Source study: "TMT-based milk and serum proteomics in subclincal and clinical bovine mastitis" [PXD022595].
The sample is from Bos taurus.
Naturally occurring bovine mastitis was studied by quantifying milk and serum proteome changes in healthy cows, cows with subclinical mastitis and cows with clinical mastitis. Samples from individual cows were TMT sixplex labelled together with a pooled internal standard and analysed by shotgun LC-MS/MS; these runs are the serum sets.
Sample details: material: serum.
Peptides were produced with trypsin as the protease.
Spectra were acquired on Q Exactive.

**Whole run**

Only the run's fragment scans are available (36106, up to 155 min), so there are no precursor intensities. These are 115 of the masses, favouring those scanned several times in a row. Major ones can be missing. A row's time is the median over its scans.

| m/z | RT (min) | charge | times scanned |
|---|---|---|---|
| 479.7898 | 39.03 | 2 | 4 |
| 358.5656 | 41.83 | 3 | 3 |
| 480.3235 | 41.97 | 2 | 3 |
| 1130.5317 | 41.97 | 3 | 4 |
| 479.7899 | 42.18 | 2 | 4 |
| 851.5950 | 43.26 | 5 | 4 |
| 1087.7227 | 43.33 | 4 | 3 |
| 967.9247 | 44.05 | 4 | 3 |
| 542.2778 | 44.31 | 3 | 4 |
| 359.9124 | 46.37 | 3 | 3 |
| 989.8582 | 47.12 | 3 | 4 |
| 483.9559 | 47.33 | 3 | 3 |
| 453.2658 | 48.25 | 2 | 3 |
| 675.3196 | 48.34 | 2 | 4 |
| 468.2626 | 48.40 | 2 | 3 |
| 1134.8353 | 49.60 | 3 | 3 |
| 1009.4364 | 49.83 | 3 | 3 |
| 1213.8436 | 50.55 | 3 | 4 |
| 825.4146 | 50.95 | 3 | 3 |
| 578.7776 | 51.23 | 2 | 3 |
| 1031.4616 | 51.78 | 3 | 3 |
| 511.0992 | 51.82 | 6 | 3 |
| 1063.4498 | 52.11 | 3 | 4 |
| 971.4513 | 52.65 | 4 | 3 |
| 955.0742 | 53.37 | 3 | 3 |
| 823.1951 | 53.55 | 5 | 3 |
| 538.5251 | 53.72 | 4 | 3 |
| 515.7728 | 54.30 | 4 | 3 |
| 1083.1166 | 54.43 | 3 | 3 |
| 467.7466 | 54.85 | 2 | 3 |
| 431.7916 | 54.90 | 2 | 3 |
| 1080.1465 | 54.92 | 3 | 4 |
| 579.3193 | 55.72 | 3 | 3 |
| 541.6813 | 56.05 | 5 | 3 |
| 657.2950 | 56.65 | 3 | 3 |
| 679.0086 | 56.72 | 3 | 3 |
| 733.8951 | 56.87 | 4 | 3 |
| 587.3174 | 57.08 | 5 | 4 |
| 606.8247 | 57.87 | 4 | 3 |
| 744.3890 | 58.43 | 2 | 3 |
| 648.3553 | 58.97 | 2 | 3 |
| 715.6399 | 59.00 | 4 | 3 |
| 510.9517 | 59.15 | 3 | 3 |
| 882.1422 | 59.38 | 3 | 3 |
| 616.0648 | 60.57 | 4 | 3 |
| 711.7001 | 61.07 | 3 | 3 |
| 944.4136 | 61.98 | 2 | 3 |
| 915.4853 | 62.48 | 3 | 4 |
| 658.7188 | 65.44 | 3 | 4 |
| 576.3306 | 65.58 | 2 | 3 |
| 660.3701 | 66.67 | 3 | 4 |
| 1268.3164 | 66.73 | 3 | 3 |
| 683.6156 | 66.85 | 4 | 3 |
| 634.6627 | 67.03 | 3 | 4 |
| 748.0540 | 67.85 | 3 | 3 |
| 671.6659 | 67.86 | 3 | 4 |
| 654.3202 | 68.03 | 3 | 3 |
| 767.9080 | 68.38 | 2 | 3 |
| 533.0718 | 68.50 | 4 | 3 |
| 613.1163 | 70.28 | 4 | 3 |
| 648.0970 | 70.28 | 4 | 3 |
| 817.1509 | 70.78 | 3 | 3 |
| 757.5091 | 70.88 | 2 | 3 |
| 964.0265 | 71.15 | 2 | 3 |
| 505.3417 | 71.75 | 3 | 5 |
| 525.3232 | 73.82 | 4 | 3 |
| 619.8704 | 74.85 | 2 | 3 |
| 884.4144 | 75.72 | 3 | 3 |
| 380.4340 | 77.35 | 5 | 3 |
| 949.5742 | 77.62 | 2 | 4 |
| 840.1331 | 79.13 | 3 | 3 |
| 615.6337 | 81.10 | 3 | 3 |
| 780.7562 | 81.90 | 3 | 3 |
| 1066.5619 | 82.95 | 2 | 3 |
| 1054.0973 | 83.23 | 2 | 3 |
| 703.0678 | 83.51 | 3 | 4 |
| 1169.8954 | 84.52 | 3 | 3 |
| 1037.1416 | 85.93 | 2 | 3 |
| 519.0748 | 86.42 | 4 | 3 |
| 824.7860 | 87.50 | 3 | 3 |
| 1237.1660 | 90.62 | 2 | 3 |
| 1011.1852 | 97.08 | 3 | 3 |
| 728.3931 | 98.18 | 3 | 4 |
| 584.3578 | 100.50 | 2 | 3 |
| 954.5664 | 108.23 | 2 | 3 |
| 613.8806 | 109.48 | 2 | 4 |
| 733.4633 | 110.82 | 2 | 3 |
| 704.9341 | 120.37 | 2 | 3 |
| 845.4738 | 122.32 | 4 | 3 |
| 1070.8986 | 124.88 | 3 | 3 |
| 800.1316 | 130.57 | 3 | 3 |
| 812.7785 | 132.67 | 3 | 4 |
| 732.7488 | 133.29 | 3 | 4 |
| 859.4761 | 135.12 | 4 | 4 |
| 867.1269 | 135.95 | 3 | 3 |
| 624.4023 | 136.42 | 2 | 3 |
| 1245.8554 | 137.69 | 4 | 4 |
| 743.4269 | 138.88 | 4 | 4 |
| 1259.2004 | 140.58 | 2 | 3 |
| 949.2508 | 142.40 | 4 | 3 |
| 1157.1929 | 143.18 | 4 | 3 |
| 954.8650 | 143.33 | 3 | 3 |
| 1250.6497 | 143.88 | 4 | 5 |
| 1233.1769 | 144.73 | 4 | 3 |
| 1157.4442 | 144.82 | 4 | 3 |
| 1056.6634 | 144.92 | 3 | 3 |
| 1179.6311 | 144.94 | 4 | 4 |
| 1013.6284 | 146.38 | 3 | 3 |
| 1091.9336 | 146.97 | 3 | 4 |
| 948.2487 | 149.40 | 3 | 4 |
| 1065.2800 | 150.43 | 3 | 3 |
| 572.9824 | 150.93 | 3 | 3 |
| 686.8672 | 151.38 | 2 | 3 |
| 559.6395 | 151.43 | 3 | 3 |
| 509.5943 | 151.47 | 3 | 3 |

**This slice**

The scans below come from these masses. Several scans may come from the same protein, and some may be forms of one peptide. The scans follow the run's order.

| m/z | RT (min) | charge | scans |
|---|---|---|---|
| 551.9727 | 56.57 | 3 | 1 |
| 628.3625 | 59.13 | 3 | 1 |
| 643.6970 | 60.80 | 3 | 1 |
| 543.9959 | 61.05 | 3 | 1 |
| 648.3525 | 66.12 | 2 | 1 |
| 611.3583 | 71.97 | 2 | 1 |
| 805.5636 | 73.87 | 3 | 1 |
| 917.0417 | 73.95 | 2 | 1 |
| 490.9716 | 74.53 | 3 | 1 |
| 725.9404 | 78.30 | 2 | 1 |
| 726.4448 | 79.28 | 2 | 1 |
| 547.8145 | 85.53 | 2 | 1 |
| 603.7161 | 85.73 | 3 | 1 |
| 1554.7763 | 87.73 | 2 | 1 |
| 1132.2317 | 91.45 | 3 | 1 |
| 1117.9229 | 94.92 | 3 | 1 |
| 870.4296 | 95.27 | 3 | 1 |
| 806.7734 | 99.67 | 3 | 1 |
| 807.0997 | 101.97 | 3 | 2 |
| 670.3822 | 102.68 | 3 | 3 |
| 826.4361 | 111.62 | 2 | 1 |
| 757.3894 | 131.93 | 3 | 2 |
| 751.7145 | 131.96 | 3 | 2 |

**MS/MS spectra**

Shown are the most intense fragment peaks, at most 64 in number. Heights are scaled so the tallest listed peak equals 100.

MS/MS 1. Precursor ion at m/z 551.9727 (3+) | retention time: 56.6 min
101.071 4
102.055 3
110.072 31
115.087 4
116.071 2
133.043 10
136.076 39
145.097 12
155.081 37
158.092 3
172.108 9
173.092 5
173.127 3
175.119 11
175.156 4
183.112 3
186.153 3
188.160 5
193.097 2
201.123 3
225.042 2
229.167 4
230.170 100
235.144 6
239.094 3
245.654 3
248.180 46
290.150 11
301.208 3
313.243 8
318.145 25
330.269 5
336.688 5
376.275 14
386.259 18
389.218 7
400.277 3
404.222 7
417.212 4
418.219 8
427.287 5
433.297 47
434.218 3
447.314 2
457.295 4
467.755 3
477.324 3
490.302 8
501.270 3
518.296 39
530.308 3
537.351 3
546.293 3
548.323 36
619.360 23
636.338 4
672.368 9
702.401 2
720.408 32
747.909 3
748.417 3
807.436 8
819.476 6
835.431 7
Best candidate: C[+57.0215]K[+229.1629]PGYVTADGK[+229.1629]
Certainty: firm
Peak assignments: 376.275 = y1, 433.297 = y2, 548.323 = y3, 619.360 = y4, 720.408 = y5, 819.476 = y6, 518.296 = b2, 672.368 = b4, 336.688 = b4^2, 835.431 = b5, 418.219 = b5^2, 467.755 = b6^2, 530.308 = y3-18, 702.401 = y5-18, 501.270 = b2-17, 133.043 = a1, 490.302 = a2, 807.436 = a5, 546.293 = precursor-17^3, 145.097 = internal-TA-28, 155.081 = internal-PG, 173.092 = internal-TA, 173.127 = internal-VT-28, 183.112 = internal-VT-18, 201.123 = internal-VT, 318.145 = internal-PGY, 417.212 = internal-PGYV, 136.076 = imm. Y, 230.170 = whole tag

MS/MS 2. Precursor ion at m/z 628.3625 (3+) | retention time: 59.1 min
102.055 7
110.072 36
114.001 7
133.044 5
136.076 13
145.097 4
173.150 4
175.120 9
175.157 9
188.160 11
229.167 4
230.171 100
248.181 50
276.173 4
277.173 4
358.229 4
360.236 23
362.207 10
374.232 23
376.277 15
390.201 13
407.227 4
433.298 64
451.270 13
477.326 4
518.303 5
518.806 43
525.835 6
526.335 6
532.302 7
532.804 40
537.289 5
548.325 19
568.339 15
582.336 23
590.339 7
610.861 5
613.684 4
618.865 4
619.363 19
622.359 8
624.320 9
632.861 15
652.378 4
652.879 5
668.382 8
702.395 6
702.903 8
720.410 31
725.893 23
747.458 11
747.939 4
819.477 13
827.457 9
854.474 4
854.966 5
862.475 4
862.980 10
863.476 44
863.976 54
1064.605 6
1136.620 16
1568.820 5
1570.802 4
Relative to scan 1, this peptide measures about 229.17 Da heavier. Shared peaks include that scan's y1, y2, y3, y4, y5 and y6. Shifted by that mass, divided by the ion's charge: scan 1's b2 to 747.458, b4^2 to 451.270, b5 to 1064.605, b5^2 to 532.804, b6^2 to 582.336.
Best candidate: [+229.1629]-C[+57.0215]K[+229.1629]PGYVTADGK[+229.1629]
Certainty: firm
Peak assignments: 376.277 = y1, 433.298 = y2, 548.325 = y3, 619.363 = y4, 720.410 = y5, 819.477 = y6, 1136.620 = y9, 390.201 = b1, 747.458 = b2, 374.232 = b2^2, 451.270 = b4^2, 1064.605 = b5, 532.804 = b5^2, 582.336 = b6^2, 632.861 = b7^2, 668.382 = b8^2, 725.893 = b9^2, 702.395 = y5-18, 362.207 = a1, 622.359 = precursor-18^3, 133.044 = imm. C(cam), 136.076 = imm. Y, 230.171 = whole tag

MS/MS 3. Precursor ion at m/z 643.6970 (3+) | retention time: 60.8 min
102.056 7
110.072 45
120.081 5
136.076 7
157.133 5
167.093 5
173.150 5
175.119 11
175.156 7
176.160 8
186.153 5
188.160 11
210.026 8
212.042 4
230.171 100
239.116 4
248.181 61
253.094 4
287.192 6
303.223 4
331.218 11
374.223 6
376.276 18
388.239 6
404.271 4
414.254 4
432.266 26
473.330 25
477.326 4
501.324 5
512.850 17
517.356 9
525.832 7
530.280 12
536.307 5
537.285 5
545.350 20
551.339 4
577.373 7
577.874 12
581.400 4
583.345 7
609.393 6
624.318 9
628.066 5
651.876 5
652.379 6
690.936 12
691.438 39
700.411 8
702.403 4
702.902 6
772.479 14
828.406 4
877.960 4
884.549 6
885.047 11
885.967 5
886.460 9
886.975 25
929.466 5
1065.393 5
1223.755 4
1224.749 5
Best candidate: [+229.1629]-GQDK[+229.1629]ITYEC[+57.0215]K[+229.1629]
Certainty: good
Peak assignments: 376.276 = y1, 536.307 = y2, 828.406 = y4, 929.466 = y5, 700.411 = y7^2, 287.192 = b1, 530.280 = b3, 551.339 = b6^2, 102.056 = imm. E, 136.076 = imm. Y, 230.171 = whole tag

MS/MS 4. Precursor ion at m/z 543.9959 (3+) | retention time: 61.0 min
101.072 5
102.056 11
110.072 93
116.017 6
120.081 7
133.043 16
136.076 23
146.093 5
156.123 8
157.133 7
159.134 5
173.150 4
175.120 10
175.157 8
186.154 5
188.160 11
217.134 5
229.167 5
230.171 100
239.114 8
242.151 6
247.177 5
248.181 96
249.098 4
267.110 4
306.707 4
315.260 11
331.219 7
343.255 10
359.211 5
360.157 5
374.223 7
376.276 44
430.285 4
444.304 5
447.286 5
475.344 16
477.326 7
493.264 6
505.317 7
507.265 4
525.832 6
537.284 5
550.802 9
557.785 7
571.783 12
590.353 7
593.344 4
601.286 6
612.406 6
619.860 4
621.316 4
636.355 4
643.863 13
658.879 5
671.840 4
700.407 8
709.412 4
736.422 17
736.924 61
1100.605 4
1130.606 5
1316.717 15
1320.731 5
Best candidate: [+229.1629]-ITYEC[+57.0215]K[+229.1629]K[+229.1629] as its M+1 isotope
Certainty: tentative
Peak assignments: 376.276 = y1, 447.286 = y3^2, 593.344 = y5^2, 643.863 = y6^2, 343.255 = b1, 444.304 = b2, 315.260 = a1, 102.056 = imm. E, 133.043 = imm. C(cam), 136.076 = imm. Y, 230.171 = whole tag

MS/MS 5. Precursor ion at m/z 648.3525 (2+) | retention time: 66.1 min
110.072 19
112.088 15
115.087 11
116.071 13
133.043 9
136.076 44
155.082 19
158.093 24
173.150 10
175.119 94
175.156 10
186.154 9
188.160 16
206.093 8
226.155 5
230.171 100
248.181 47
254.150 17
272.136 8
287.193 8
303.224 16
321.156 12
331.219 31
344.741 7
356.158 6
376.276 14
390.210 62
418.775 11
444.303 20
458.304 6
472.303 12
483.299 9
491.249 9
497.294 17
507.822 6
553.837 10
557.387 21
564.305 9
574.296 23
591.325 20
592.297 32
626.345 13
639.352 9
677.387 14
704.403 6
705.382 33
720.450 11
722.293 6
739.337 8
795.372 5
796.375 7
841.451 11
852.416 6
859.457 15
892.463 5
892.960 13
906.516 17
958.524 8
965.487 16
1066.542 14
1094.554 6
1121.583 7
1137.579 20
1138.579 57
Best candidate: [+229.1629]-TC[+57.0215]TIPGVYR
Certainty: firm
Peak assignments: 175.119 = y1, 591.325 = y5, 704.403 = y6, 965.487 = y8, 331.219 = b1, 491.249 = b2, 592.297 = b3, 705.382 = b4, 859.457 = b6, 958.524 = b7, 1121.583 = b8, 158.093 = y1-17, 321.156 = y2-17, 841.451 = b6-18, 303.224 = a1, 564.305 = a3, 677.387 = a4, 639.352 = precursor-18^2, 254.150 = internal-PGV, 112.088 = imm. R-17, 133.043 = imm. C(cam), 136.076 = imm. Y, 230.171 = whole tag

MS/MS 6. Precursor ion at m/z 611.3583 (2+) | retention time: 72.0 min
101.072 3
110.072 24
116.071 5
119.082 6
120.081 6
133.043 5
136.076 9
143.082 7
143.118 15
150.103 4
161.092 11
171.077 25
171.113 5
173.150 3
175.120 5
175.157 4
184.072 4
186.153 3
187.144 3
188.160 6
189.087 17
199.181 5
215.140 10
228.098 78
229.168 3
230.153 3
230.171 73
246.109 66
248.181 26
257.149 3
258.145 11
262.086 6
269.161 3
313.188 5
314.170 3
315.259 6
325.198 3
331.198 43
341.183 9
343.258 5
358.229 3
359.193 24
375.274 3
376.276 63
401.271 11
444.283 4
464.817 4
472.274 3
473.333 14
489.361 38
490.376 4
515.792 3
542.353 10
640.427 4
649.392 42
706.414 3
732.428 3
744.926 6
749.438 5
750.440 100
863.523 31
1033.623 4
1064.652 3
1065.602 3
Best candidate: TSGLITC[+57.0215]LK[+229.1629]
Certainty: firm
Peak assignments: 376.276 = y1, 489.361 = y2, 649.392 = y3, 750.440 = y4, 863.523 = y5, 1033.623 = y7, 189.087 = b2, 246.109 = b3, 359.193 = b4, 472.274 = b5, 732.428 = y4-18, 171.077 = b2-18, 228.098 = b3-18, 341.183 = b4-18, 161.092 = a2, 331.198 = a4, 444.283 = a5, 143.118 = internal-GL-28, 171.113 = internal-GL, 187.144 = internal-IT-28, 215.140 = internal-IT, 258.145 = internal-SGL, 262.086 = internal-TC[+57.0215], 133.043 = imm. C(cam), 230.171 = whole tag

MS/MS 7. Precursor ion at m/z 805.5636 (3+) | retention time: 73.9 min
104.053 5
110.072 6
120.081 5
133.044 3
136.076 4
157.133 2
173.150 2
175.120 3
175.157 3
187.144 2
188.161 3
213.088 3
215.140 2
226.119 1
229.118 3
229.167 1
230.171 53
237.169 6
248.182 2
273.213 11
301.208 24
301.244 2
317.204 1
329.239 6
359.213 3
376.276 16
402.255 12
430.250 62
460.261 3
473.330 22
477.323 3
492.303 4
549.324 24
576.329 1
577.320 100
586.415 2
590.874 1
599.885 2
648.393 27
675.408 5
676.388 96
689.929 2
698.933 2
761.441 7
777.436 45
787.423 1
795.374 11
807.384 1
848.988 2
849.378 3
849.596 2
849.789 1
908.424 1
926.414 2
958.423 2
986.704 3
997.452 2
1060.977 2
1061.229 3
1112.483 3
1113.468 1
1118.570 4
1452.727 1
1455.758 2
Best candidate: unknown

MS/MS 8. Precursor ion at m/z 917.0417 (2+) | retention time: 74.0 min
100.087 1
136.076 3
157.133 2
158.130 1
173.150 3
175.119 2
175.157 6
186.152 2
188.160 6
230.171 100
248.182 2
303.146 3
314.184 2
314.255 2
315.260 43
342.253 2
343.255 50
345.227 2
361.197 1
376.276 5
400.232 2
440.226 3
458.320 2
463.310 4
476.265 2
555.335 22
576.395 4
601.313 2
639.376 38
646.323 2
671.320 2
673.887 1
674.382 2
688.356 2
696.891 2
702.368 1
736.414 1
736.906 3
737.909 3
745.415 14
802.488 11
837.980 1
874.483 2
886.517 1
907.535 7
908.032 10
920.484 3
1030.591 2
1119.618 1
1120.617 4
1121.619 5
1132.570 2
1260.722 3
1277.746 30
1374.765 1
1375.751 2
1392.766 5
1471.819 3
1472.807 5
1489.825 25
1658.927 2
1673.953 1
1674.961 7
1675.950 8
Best candidate: [+229.1629]-IPN[+0.9840]GVYRPELSK[+229.1629] as its M+1 isotope
Certainty: good
Peak assignments: 376.276 = y1, 463.310 = y2, 576.395 = y3, 802.488 = y5, 1277.746 = y9, 639.376 = y9^2, 1392.766 = y10, 696.891 = y10^2, 1489.825 = y11, 745.415 = y11^2, 343.255 = b1, 555.335 = b3, 874.483 = b6, 1030.591 = b7, 1260.722 = y9-17, 1374.765 = y10-18, 1375.751 = y10-17, 1471.819 = y11-18, 1472.807 = y11-17, 736.414 = y11-18^2, 736.906 = y11-17^2, 315.260 = a1, 907.535 = precursor-18^2, 908.032 = precursor-17^2, 476.265 = internal-GVYR, 136.076 = imm. Y, 230.171 = whole tag

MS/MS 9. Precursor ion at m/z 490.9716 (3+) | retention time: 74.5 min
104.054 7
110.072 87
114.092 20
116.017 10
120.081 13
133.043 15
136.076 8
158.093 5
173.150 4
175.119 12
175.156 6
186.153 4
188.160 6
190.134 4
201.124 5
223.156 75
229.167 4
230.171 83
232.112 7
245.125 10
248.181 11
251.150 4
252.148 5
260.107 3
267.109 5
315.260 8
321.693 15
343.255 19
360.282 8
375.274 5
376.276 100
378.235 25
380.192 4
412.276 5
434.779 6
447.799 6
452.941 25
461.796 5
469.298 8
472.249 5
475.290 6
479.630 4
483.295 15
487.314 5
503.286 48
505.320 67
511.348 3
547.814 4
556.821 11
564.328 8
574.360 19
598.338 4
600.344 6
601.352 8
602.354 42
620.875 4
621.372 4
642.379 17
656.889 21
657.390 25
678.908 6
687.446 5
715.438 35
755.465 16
Best candidate: [+229.1629]-LTTLGHLEK[+229.1629] as its M+1 isotope
Certainty: tentative
Peak assignments: 376.276 = y1, 505.320 = y2, 755.465 = y4, 378.235 = y4^2, 564.328 = y8^2, 343.255 = b1, 483.295 = b7^2, 487.314 = y2-18, 315.260 = a1, 380.192 = internal-HLE, 110.072 = imm. H, 230.171 = whole tag

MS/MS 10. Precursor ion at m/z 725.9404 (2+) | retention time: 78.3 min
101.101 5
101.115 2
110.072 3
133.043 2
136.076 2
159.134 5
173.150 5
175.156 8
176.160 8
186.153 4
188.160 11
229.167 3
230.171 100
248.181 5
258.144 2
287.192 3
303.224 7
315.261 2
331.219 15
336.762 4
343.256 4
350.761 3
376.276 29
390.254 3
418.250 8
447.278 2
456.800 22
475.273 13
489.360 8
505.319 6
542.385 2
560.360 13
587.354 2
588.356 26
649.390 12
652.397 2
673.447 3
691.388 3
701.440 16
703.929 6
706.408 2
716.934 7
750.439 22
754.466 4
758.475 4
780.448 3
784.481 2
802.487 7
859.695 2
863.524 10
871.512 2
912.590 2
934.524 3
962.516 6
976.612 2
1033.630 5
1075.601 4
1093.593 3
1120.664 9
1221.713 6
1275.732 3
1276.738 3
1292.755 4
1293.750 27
Against scan 6, the neutral mass is about 229.16 Da heavier. Recurring here: scan 6's y1, y2, y3, y4, y5 and y7. Shifted by that mass: scan 6's b2 to 418.250, b3 to 475.273, b4 to 588.356, b5 to 701.440.
Best candidate: [+229.1629]-TSGLITC[+57.0215]LK[+229.1629]
Certainty: firm
Peak assignments: 376.276 = y1, 489.360 = y2, 649.390 = y3, 750.439 = y4, 863.524 = y5, 976.612 = y6, 1033.630 = y7, 1120.664 = y8, 331.219 = b1, 418.250 = b2, 475.273 = b3, 588.356 = b4, 701.440 = b5, 802.487 = b6, 962.516 = b7, 1075.601 = b8, 784.481 = b6-18, 303.224 = a1, 390.254 = a2, 447.278 = a3, 560.360 = a4, 673.447 = a5, 934.524 = a7, 716.934 = precursor-18^2, 258.144 = internal-SGL, 133.043 = imm. C(cam), 230.171 = whole tag

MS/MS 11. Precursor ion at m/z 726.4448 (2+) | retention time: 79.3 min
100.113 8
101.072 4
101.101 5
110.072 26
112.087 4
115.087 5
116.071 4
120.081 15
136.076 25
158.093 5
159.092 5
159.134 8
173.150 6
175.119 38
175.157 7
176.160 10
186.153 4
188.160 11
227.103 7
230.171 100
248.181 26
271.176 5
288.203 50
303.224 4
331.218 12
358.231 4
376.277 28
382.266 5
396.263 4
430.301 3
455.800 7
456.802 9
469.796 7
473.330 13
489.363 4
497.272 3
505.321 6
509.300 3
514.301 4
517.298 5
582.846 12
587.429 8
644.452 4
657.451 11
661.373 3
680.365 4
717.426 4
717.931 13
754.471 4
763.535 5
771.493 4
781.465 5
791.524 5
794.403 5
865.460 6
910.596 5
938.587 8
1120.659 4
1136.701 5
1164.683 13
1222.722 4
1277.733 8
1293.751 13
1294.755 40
Best candidate: [+229.1629]-K[+229.1629]GFFPEIR
Certainty: firm
Peak assignments: 175.119 = y1, 288.203 = y2, 514.301 = y4, 661.373 = y5, 865.460 = y7, 587.429 = b1, 644.452 = b2, 791.524 = b3, 938.587 = b4, 469.796 = b4^2, 1164.683 = b6, 582.846 = b6^2, 158.093 = y1-17, 271.176 = y2-17, 497.272 = y4-17, 910.596 = a4, 717.931 = precursor-17^2, 112.087 = imm. R-17, 120.081 = imm. F, 230.171 = whole tag

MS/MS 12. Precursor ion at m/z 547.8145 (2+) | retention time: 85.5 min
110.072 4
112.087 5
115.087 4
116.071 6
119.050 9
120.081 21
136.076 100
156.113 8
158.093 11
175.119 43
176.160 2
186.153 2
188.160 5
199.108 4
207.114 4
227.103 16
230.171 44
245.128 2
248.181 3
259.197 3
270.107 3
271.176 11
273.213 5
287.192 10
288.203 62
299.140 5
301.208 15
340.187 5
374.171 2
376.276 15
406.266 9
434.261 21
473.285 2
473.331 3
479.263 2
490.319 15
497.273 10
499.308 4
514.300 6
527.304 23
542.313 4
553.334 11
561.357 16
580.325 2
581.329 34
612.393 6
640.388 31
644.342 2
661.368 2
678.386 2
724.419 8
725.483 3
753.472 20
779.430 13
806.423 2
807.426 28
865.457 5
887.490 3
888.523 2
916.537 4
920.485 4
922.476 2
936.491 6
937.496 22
Compared with scan 11, the neutral mass is about 357.26 Da lighter. Recurring here: scan 11's y1, y2, y4 and y5. Moved by the same mass: that scan's b2 to 287.192 (b1 here), b3 to 434.261 (b2 here), b4 to 581.329 (b3 here), b6 to 807.426 (b5 here).
Best candidate: [+229.1629]-GFFPEIR
Certainty: firm
Peak assignments: 175.119 = y1, 288.203 = y2, 514.300 = y4, 661.368 = y5, 287.192 = b1, 434.261 = b2, 581.329 = b3, 678.386 = b4, 807.426 = b5, 158.093 = y1-17, 271.176 = y2-17, 497.273 = y4-17, 644.342 = y5-17, 259.197 = a1, 406.266 = a2, 553.334 = a3, 779.430 = a5, 340.187 = internal-PEI, 374.171 = internal-FPE, 112.087 = imm. R-17, 120.081 = imm. F, 230.171 = whole tag

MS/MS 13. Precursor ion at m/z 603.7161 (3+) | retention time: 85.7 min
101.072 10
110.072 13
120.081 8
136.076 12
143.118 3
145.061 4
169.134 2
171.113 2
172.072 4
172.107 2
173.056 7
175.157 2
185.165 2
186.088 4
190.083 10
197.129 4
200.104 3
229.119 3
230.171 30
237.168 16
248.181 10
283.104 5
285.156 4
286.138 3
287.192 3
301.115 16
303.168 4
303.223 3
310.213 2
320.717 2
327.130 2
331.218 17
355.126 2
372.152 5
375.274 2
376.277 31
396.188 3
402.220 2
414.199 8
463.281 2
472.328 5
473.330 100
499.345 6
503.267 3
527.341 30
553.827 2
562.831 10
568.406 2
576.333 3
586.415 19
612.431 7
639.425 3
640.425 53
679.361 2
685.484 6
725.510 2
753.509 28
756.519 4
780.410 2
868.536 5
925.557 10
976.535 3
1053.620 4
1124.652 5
Best candidate: [+229.1629]-TPVILN[+0.9840]GQAVLPK[+229.1629]
Certainty: firm
Peak assignments: 376.277 = y1, 473.330 = y2, 237.168 = y2^2, 586.415 = y3, 685.484 = y4, 756.519 = y5, 331.218 = b1, 527.341 = b3, 640.425 = b4, 753.509 = b5, 868.536 = b6, 925.557 = b7, 1053.620 = b8, 1124.652 = b9, 568.406 = y3-18, 303.223 = a1, 499.345 = a3, 612.431 = a4, 725.510 = a5, 143.118 = internal-AV-28, 145.061 = internal-N[+0.9840]G-28, 169.134 = internal-PV-28, 171.113 = internal-AV, 172.107 = internal-QA-28, 173.056 = internal-N[+0.9840]G, 186.088 = internal-GQ, 197.129 = internal-PV, 200.104 = internal-QA, 229.119 = internal-LN[+0.9840], 301.115 = internal-N[+0.9840]GQ, 310.213 = internal-PVI, 372.152 = internal-N[+0.9840]GQA, 414.199 = internal-LN[+0.9840]GQ, 101.072 = imm. Q, 230.171 = whole tag

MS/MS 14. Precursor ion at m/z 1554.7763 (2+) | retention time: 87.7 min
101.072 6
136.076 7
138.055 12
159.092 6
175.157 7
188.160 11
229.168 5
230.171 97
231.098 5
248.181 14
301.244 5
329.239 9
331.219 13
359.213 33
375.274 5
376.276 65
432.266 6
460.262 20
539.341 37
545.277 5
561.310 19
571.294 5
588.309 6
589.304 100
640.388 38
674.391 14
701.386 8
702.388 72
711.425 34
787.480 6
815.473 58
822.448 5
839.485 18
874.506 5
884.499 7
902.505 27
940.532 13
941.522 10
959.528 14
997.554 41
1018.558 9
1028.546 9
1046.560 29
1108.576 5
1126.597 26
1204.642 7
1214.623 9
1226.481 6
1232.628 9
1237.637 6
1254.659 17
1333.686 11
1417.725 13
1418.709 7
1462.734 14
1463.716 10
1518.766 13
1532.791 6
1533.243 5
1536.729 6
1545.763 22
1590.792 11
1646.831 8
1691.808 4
Best candidate: [+229.1629]-ETEILSGSWTEQTYQEGTQATYK[+229.1629]
Certainty: firm
Peak assignments: 376.276 = y1, 539.341 = y2, 640.388 = y3, 711.425 = y4, 839.485 = y5, 940.532 = y6, 997.554 = y7, 1126.597 = y8, 1254.659 = y9, 1417.725 = y10, 1518.766 = y11, 1646.831 = y12, 359.213 = b1, 460.262 = b2, 589.304 = b3, 702.388 = b4, 815.473 = b5, 902.505 = b6, 959.528 = b7, 1046.560 = b8, 1232.628 = b9, 1333.686 = b10, 1462.734 = b11, 1590.792 = b12, 1108.576 = y8-18, 1237.637 = y9-17, 571.294 = b3-18, 884.499 = b6-18, 941.522 = b7-18, 1028.546 = b8-18, 1214.623 = b9-18, 331.219 = a1, 432.266 = a2, 561.310 = a3, 674.391 = a4, 787.480 = a5, 874.506 = a6, 1018.558 = a8, 1204.642 = a9, 1545.763 = precursor-18^2, 231.098 = internal-TE, 101.072 = imm. Q, 136.076 = imm. Y, 159.092 = imm. W, 230.171 = whole tag

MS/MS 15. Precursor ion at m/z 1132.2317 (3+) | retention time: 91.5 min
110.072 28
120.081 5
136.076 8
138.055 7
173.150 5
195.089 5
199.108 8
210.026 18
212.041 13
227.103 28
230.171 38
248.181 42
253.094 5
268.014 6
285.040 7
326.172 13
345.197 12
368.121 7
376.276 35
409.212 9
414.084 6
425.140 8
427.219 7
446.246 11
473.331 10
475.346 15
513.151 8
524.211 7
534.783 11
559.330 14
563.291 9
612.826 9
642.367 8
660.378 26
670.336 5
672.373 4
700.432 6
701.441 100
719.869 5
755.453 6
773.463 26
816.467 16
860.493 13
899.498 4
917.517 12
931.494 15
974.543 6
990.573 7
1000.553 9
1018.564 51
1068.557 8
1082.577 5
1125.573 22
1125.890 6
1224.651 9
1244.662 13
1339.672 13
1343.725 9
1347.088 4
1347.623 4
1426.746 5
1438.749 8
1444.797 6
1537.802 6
Best candidate: unassigned

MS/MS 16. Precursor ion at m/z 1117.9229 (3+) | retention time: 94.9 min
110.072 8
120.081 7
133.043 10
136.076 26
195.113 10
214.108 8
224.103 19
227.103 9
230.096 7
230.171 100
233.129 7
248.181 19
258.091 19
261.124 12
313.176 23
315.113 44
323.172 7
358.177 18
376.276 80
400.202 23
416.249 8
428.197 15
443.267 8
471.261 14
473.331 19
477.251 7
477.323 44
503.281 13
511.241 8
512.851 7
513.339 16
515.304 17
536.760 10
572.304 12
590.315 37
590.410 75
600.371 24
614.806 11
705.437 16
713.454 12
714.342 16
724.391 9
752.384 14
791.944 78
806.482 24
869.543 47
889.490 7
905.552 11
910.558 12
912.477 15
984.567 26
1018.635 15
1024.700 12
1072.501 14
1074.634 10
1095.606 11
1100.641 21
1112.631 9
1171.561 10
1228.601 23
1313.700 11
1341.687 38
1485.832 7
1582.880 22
Best candidate: [+229.1629]-WSSPPQC[+57.0215]VGLPC[+57.0215]GLPPYIQN[+0.9840]GVISHK[+229.1629] as its M+1 isotope
Certainty: good
Peak assignments: 376.276 = y1, 513.339 = y2, 600.371 = y3, 713.454 = y4, 869.543 = y6, 984.567 = y7, 1112.631 = y8, 1485.832 = y11, 1582.880 = y12, 791.944 = y12^2, 416.249 = b1, 503.281 = b2, 590.315 = b3, 912.477 = b6, 1072.501 = b7, 1228.601 = b9, 1341.687 = b10, 1095.606 = y8-17, 572.304 = b3-18, 195.113 = internal-PP, 230.096 = internal-PC[+57.0215]-28, 233.129 = internal-PY-28, 258.091 = internal-PC[+57.0215], 261.124 = internal-PY, 315.113 = internal-PC[+57.0215]G, 323.172 = internal-PPQ, 358.177 = internal-PPY, 428.197 = internal-GLPC[+57.0215], 471.261 = internal-LPPY, 110.072 = imm. H, 133.043 = imm. C(cam), 136.076 = imm. Y, 230.171 = whole tag

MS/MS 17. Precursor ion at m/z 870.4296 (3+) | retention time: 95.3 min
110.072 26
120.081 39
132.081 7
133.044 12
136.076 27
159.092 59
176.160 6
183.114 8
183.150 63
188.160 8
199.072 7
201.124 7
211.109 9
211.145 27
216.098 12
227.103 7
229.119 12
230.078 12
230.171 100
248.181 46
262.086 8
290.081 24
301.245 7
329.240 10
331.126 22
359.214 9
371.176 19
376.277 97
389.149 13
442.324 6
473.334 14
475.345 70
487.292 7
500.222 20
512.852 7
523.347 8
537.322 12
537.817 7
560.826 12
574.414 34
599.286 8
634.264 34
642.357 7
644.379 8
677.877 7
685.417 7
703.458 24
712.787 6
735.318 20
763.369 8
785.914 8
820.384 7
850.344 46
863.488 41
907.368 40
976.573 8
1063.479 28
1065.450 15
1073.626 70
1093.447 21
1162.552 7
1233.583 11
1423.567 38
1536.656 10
Best candidate: [+229.1629]-EC[+57.0215]DTN[+0.9840]GWTNDIPIC[+57.0215]EVVK[+229.1629]
Certainty: firm
Peak assignments: 376.277 = y1, 475.345 = y2, 574.414 = y3, 703.458 = y4, 863.488 = y5, 976.573 = y6, 1073.626 = y7, 359.214 = b1, 735.318 = b4, 850.344 = b5, 907.368 = b6, 1093.447 = b7, 1423.567 = b10, 1536.656 = b11, 1065.450 = a7, 183.150 = internal-IP-28, 201.124 = internal-DI-28, 211.145 = internal-IP, 216.098 = internal-TN, 229.119 = internal-DI, 230.078 = internal-ND, 262.086 = internal-C[+57.0215]E-28, 290.081 = internal-C[+57.0215]E, 331.126 = internal-TND, 371.176 = internal-PIC[+57.0215], 389.149 = internal-C[+57.0215]EV, 500.222 = internal-PIC[+57.0215]E, 599.286 = internal-PIC[+57.0215]EV, 133.044 = imm. C(cam), 159.092 = imm. W, 230.171 = whole tag

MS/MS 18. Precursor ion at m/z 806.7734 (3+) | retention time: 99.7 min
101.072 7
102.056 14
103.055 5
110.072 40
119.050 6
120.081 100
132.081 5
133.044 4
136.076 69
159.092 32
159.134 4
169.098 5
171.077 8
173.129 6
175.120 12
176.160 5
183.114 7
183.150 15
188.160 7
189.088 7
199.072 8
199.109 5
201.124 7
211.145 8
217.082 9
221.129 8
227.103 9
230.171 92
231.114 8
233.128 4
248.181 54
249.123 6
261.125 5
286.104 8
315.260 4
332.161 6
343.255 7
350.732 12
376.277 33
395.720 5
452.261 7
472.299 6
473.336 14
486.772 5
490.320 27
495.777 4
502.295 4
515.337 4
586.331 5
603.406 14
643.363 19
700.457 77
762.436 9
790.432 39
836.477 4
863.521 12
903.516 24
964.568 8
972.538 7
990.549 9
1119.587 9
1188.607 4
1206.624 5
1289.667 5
Best candidate: [+229.1629]-IENGFLSESTFTYPLNK[+229.1629]
Certainty: firm
Peak assignments: 376.277 = y1, 490.320 = y2, 603.406 = y3, 700.457 = y4, 350.732 = y4^2, 863.521 = y5, 964.568 = y6, 343.255 = b1, 472.299 = b2, 643.363 = b4, 790.432 = b5, 903.516 = b6, 990.549 = b7, 1119.587 = b8, 1206.624 = b9, 972.538 = b7-18, 1188.607 = b9-18, 1289.667 = b10-18, 315.260 = a1, 762.436 = a5, 171.077 = internal-ST-18, 173.129 = internal-LS-28, 183.114 = internal-LS-18, 183.150 = internal-PL-28, 189.088 = internal-ST, 199.072 = internal-SE-18, 201.124 = internal-LS, 211.145 = internal-PL, 217.082 = internal-SE, 221.129 = internal-TF-28, 231.114 = internal-TF-18, 233.128 = internal-YP-28, 249.123 = internal-TF, 261.125 = internal-YP, 102.056 = imm. E, 120.081 = imm. F, 136.076 = imm. Y, 230.171 = whole tag

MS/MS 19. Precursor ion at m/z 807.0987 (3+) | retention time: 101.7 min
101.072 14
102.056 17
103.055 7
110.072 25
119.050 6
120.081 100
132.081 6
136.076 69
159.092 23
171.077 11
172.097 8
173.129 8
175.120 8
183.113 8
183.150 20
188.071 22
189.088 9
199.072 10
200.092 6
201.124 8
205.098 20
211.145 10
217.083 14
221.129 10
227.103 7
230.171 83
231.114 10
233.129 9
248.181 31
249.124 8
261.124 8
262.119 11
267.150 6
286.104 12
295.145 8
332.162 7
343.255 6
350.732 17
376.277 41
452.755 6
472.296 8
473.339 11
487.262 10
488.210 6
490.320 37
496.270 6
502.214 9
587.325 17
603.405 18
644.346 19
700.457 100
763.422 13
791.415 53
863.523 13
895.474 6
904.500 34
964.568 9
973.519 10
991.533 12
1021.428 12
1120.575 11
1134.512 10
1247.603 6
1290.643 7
Against scan 18, the neutral mass is about 0.98 Da heavier. Shared peaks include scan 18's b2, y1, y2, y3, y4, y4^2, y5 and y6. Shifted by that mass: scan 18's b4 to 644.346, b5 to 791.415, b6 to 904.500, b7 to 991.533, b8 to 1120.575.
Best candidate: [+229.1629]-IEN[+0.9840]GFLSESTFTYPLNK[+229.1629]
Certainty: firm
Peak assignments: 376.277 = y1, 490.320 = y2, 603.405 = y3, 700.457 = y4, 350.732 = y4^2, 863.523 = y5, 964.568 = y6, 343.255 = b1, 472.296 = b2, 587.325 = b3, 644.346 = b4, 791.415 = b5, 904.500 = b6, 991.533 = b7, 1120.575 = b8, 973.519 = b7-18, 1290.643 = b10-18, 763.422 = a5, 171.077 = internal-ST-18, 173.129 = internal-LS-28, 183.113 = internal-LS-18, 183.150 = internal-PL-28, 189.088 = internal-ST, 199.072 = internal-SE-18, 201.124 = internal-LS, 205.098 = internal-GF, 211.145 = internal-PL, 217.083 = internal-SE, 221.129 = internal-TF-28, 231.114 = internal-TF-18, 233.129 = internal-YP-28, 249.124 = internal-TF, 261.124 = internal-YP, 102.056 = imm. E, 120.081 = imm. F, 136.076 = imm. Y, 230.171 = whole tag

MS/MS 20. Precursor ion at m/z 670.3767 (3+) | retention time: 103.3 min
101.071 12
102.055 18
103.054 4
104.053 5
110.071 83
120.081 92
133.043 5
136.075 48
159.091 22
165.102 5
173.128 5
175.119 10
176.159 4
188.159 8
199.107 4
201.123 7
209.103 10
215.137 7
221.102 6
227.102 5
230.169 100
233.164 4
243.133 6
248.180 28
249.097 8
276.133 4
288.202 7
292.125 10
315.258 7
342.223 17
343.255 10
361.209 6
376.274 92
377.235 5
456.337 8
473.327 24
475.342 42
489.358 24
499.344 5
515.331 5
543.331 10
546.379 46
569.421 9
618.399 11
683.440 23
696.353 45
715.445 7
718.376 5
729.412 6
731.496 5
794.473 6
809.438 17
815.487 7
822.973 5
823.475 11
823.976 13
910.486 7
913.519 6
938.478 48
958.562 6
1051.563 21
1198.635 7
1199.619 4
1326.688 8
Best candidate: [+229.1629]-FGFDIELFQHAVK[+229.1629]
Certainty: good
Peak assignments: 376.274 = y1, 475.342 = y2, 546.379 = y3, 683.440 = y4, 342.223 = y4^2, 958.562 = y6, 377.235 = b1, 696.353 = b4, 809.438 = b5, 938.478 = b6, 1051.563 = b7, 1198.635 = b8, 1326.688 = b9, 794.473 = y5-17, 910.486 = a6, 209.103 = internal-HA, 215.137 = internal-IE-28, 243.133 = internal-IE, 276.133 = internal-FQ, 101.071 = imm. Q, 102.055 = imm. E, 110.071 = imm. H, 120.081 = imm. F, 230.169 = whole tag

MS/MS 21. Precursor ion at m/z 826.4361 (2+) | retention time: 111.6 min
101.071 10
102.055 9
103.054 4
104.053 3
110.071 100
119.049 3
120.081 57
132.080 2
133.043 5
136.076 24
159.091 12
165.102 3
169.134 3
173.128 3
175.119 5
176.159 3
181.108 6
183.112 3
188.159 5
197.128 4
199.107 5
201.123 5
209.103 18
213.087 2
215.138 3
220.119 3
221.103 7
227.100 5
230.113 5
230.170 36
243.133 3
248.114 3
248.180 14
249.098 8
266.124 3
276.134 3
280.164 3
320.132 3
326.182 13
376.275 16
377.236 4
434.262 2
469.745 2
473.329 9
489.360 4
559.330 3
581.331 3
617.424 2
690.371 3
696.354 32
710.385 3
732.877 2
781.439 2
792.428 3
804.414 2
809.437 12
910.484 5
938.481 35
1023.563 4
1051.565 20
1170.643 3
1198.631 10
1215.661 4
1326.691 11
Against scan 20, this peptide measures about 357.25 Da lighter. Shared peaks include that scan's b1, b4, b5, b6, b7, b8 and b9. Moved by the same mass: that scan's y4 to 326.182 (y3 here).
Best candidate: [+229.1629]-FGFDIELFQHAV
Certainty: firm
Peak assignments: 326.182 = y3, 377.236 = b1, 434.262 = b2, 581.331 = b3, 696.354 = b4, 809.437 = b5, 938.481 = b6, 1051.565 = b7, 1198.631 = b8, 1326.691 = b9, 781.439 = a5, 910.484 = a6, 1023.563 = a7, 1170.643 = a8, 181.108 = internal-HA-28, 209.103 = internal-HA, 215.138 = internal-IE-28, 243.133 = internal-IE, 266.124 = internal-QH, 276.134 = internal-FQ, 101.071 = imm. Q, 102.055 = imm. E, 110.071 = imm. H, 120.081 = imm. F, 230.170 = whole tag

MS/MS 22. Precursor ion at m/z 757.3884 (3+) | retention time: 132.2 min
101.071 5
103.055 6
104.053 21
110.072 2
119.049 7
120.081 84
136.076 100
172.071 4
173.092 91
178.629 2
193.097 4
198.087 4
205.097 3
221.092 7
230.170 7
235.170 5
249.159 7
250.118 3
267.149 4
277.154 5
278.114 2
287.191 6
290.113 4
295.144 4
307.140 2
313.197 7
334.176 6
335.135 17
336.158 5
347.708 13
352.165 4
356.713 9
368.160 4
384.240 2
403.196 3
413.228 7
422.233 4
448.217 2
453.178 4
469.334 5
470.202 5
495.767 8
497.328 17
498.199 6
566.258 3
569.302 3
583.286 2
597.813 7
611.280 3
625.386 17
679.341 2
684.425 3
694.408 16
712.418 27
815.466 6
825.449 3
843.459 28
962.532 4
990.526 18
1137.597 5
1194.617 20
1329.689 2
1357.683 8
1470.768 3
Best candidate: [+229.1629]-GPIQSMFFGYLLYGNYP[+15.9949]G as its M+1 isotope
Certainty: fair
Peak assignments: 287.191 = b1, 384.240 = b2, 497.328 = b3, 625.386 = b4, 712.418 = b5, 843.459 = b6, 990.526 = b7, 1137.597 = b8, 1194.617 = b9, 1357.683 = b10, 1470.768 = b11, 694.408 = b5-18, 825.449 = b6-18, 469.334 = a3, 684.425 = a5, 815.466 = a6, 962.532 = a7, 1329.689 = a10, 172.071 = internal-GN, 193.097 = internal-GY-28, 205.097 = internal-FG, 221.092 = internal-GY, 249.159 = internal-YL-28, 250.118 = internal-NY-28, 267.149 = internal-FF-28, 277.154 = internal-YL, 278.114 = internal-NY, 295.144 = internal-FF, 334.176 = internal-GYL, 335.135 = internal-YGN, 352.165 = internal-FFG, 368.160 = internal-FGY, 448.217 = internal-LYGN, 498.199 = internal-YGNY, 101.071 = imm. Q, 104.053 = imm. M, 120.081 = imm. F, 136.076 = imm. Y, 230.170 = whole tag

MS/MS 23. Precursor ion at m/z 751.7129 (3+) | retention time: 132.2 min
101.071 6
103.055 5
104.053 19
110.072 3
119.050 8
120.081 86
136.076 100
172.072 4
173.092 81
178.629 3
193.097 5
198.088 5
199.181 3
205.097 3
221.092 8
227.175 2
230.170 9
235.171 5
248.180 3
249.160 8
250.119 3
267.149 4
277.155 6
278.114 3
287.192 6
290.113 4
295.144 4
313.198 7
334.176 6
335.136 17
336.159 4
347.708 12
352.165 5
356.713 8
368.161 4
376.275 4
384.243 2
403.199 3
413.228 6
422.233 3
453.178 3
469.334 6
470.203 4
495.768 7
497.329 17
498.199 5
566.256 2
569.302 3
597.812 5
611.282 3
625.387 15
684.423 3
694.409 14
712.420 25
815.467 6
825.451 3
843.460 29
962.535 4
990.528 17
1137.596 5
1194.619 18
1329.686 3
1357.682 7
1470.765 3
Best candidate: [+229.1629]-GPIQSMFFGYLLYGNYPG
Certainty: firm
Peak assignments: 173.092 = y2, 336.159 = y3, 287.192 = b1, 384.243 = b2, 497.329 = b3, 625.387 = b4, 712.420 = b5, 843.460 = b6, 990.528 = b7, 1137.596 = b8, 1194.619 = b9, 1357.682 = b10, 1470.765 = b11, 694.409 = b5-18, 825.451 = b6-18, 469.334 = a3, 684.423 = a5, 815.467 = a6, 962.535 = a7, 1329.686 = a10, 172.072 = internal-GN, 193.097 = internal-GY-28, 199.181 = internal-LL-28, 205.097 = internal-FG, 221.092 = internal-GY, 227.175 = internal-LL, 249.160 = internal-YL-28, 250.119 = internal-NY-28, 267.149 = internal-FF-28, 277.155 = internal-YL, 278.114 = internal-NY, 295.144 = internal-FF, 334.176 = internal-GYL, 335.136 = internal-YGN, 352.165 = internal-FFG, 368.161 = internal-FGY, 498.199 = internal-YGNY, 101.071 = imm. Q, 104.053 = imm. M, 120.081 = imm. F, 136.076 = imm. Y, 230.170 = whole tag

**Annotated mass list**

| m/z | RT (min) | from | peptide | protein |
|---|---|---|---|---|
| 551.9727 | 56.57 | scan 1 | C[+57.0215]K[+229.1629]PGYVTADGK[+229.1629] | CFH |
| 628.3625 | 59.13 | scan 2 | [+229.1629]-C[+57.0215]K[+229.1629]PGYVTADGK[+229.1629] | CFH |
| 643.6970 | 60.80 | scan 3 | [+229.1629]-GQDK[+229.1629]ITYEC[+57.0215]K[+229.1629] | CFH |
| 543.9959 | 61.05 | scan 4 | [+229.1629]-ITYEC[+57.0215]K[+229.1629]K[+229.1629] as its M+1 isotope (only a guess) | CFH, if the peptide is right |
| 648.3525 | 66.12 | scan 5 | [+229.1629]-TC[+57.0215]TIPGVYR | Protein HP-25 homolog 2 (Q2KIU3) |
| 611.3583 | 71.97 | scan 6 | TSGLITC[+57.0215]LK[+229.1629] | CFH |
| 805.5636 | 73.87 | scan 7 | unknown | - |
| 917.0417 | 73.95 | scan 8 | [+229.1629]-IPN[+0.9840]GVYRPELSK[+229.1629] as its M+1 isotope | CFH |
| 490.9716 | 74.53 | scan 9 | [+229.1629]-LTTLGHLEK[+229.1629] as its M+1 isotope (uncertain) | - |
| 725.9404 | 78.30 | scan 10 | [+229.1629]-TSGLITC[+57.0215]LK[+229.1629] | CFH |
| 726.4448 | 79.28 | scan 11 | [+229.1629]-K[+229.1629]GFFPEIR | CFH |
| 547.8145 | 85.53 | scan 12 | [+229.1629]-GFFPEIR | CFH |
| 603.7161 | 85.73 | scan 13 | [+229.1629]-TPVILN[+0.9840]GQAVLPK[+229.1629] | CFH |
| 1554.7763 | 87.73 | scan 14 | [+229.1629]-ETEILSGSWTEQTYQEGTQATYK[+229.1629] | CFH |
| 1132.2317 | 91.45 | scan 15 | unknown | - |
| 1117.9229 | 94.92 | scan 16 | [+229.1629]-WSSPPQC[+57.0215]VGLPC[+57.0215]GLPPYIQN[+0.9840]GVISHK[+229.1629] as its M+1 isotope | a variant or close relative of CFH |
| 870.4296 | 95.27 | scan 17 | [+229.1629]-EC[+57.0215]DTN[+0.9840]GWTNDIPIC[+57.0215]EVVK[+229.1629] | CFH |
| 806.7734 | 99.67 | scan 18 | [+229.1629]-IENGFLSESTFTYPLNK[+229.1629] | CFH |
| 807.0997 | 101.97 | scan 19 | [+229.1629]-IEN[+0.9840]GFLSESTFTYPLNK[+229.1629] | CFH |
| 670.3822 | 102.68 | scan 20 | [+229.1629]-FGFDIELFQHAVK[+229.1629] | Protein HP-25 homolog 2 (Q2KIU3) |
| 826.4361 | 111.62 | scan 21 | [+229.1629]-FGFDIELFQHAV | Protein HP-25 homolog 2 (Q2KIU3) |
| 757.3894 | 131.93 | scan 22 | [+229.1629]-GPIQSMFFGYLLYGNYP[+15.9949]G as its M+1 isotope (uncertain) | Protein HP-25 homolog 2 (Q2KIU3), if the peptide is right |
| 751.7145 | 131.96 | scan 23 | [+229.1629]-GPIQSMFFGYLLYGNYPG | Protein HP-25 homolog 2 (Q2KIU3) |

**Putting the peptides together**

- Scans 1, 2, 3, 6, 8, 10, 11, 12, 13, 14, 16, 17, 18 and 19: 11 peptides of Complement factor H (CFH, Q28085) or of its close relatives. Scan 4 may belong here too.
- Scans 5, 20, 21 and 23: 4 peptides of Protein HP-25 homolog 2 (Q2KIU3). These scans cover residues 125-146 and 198-215 of its 215 residues. Scan 22 may belong here too.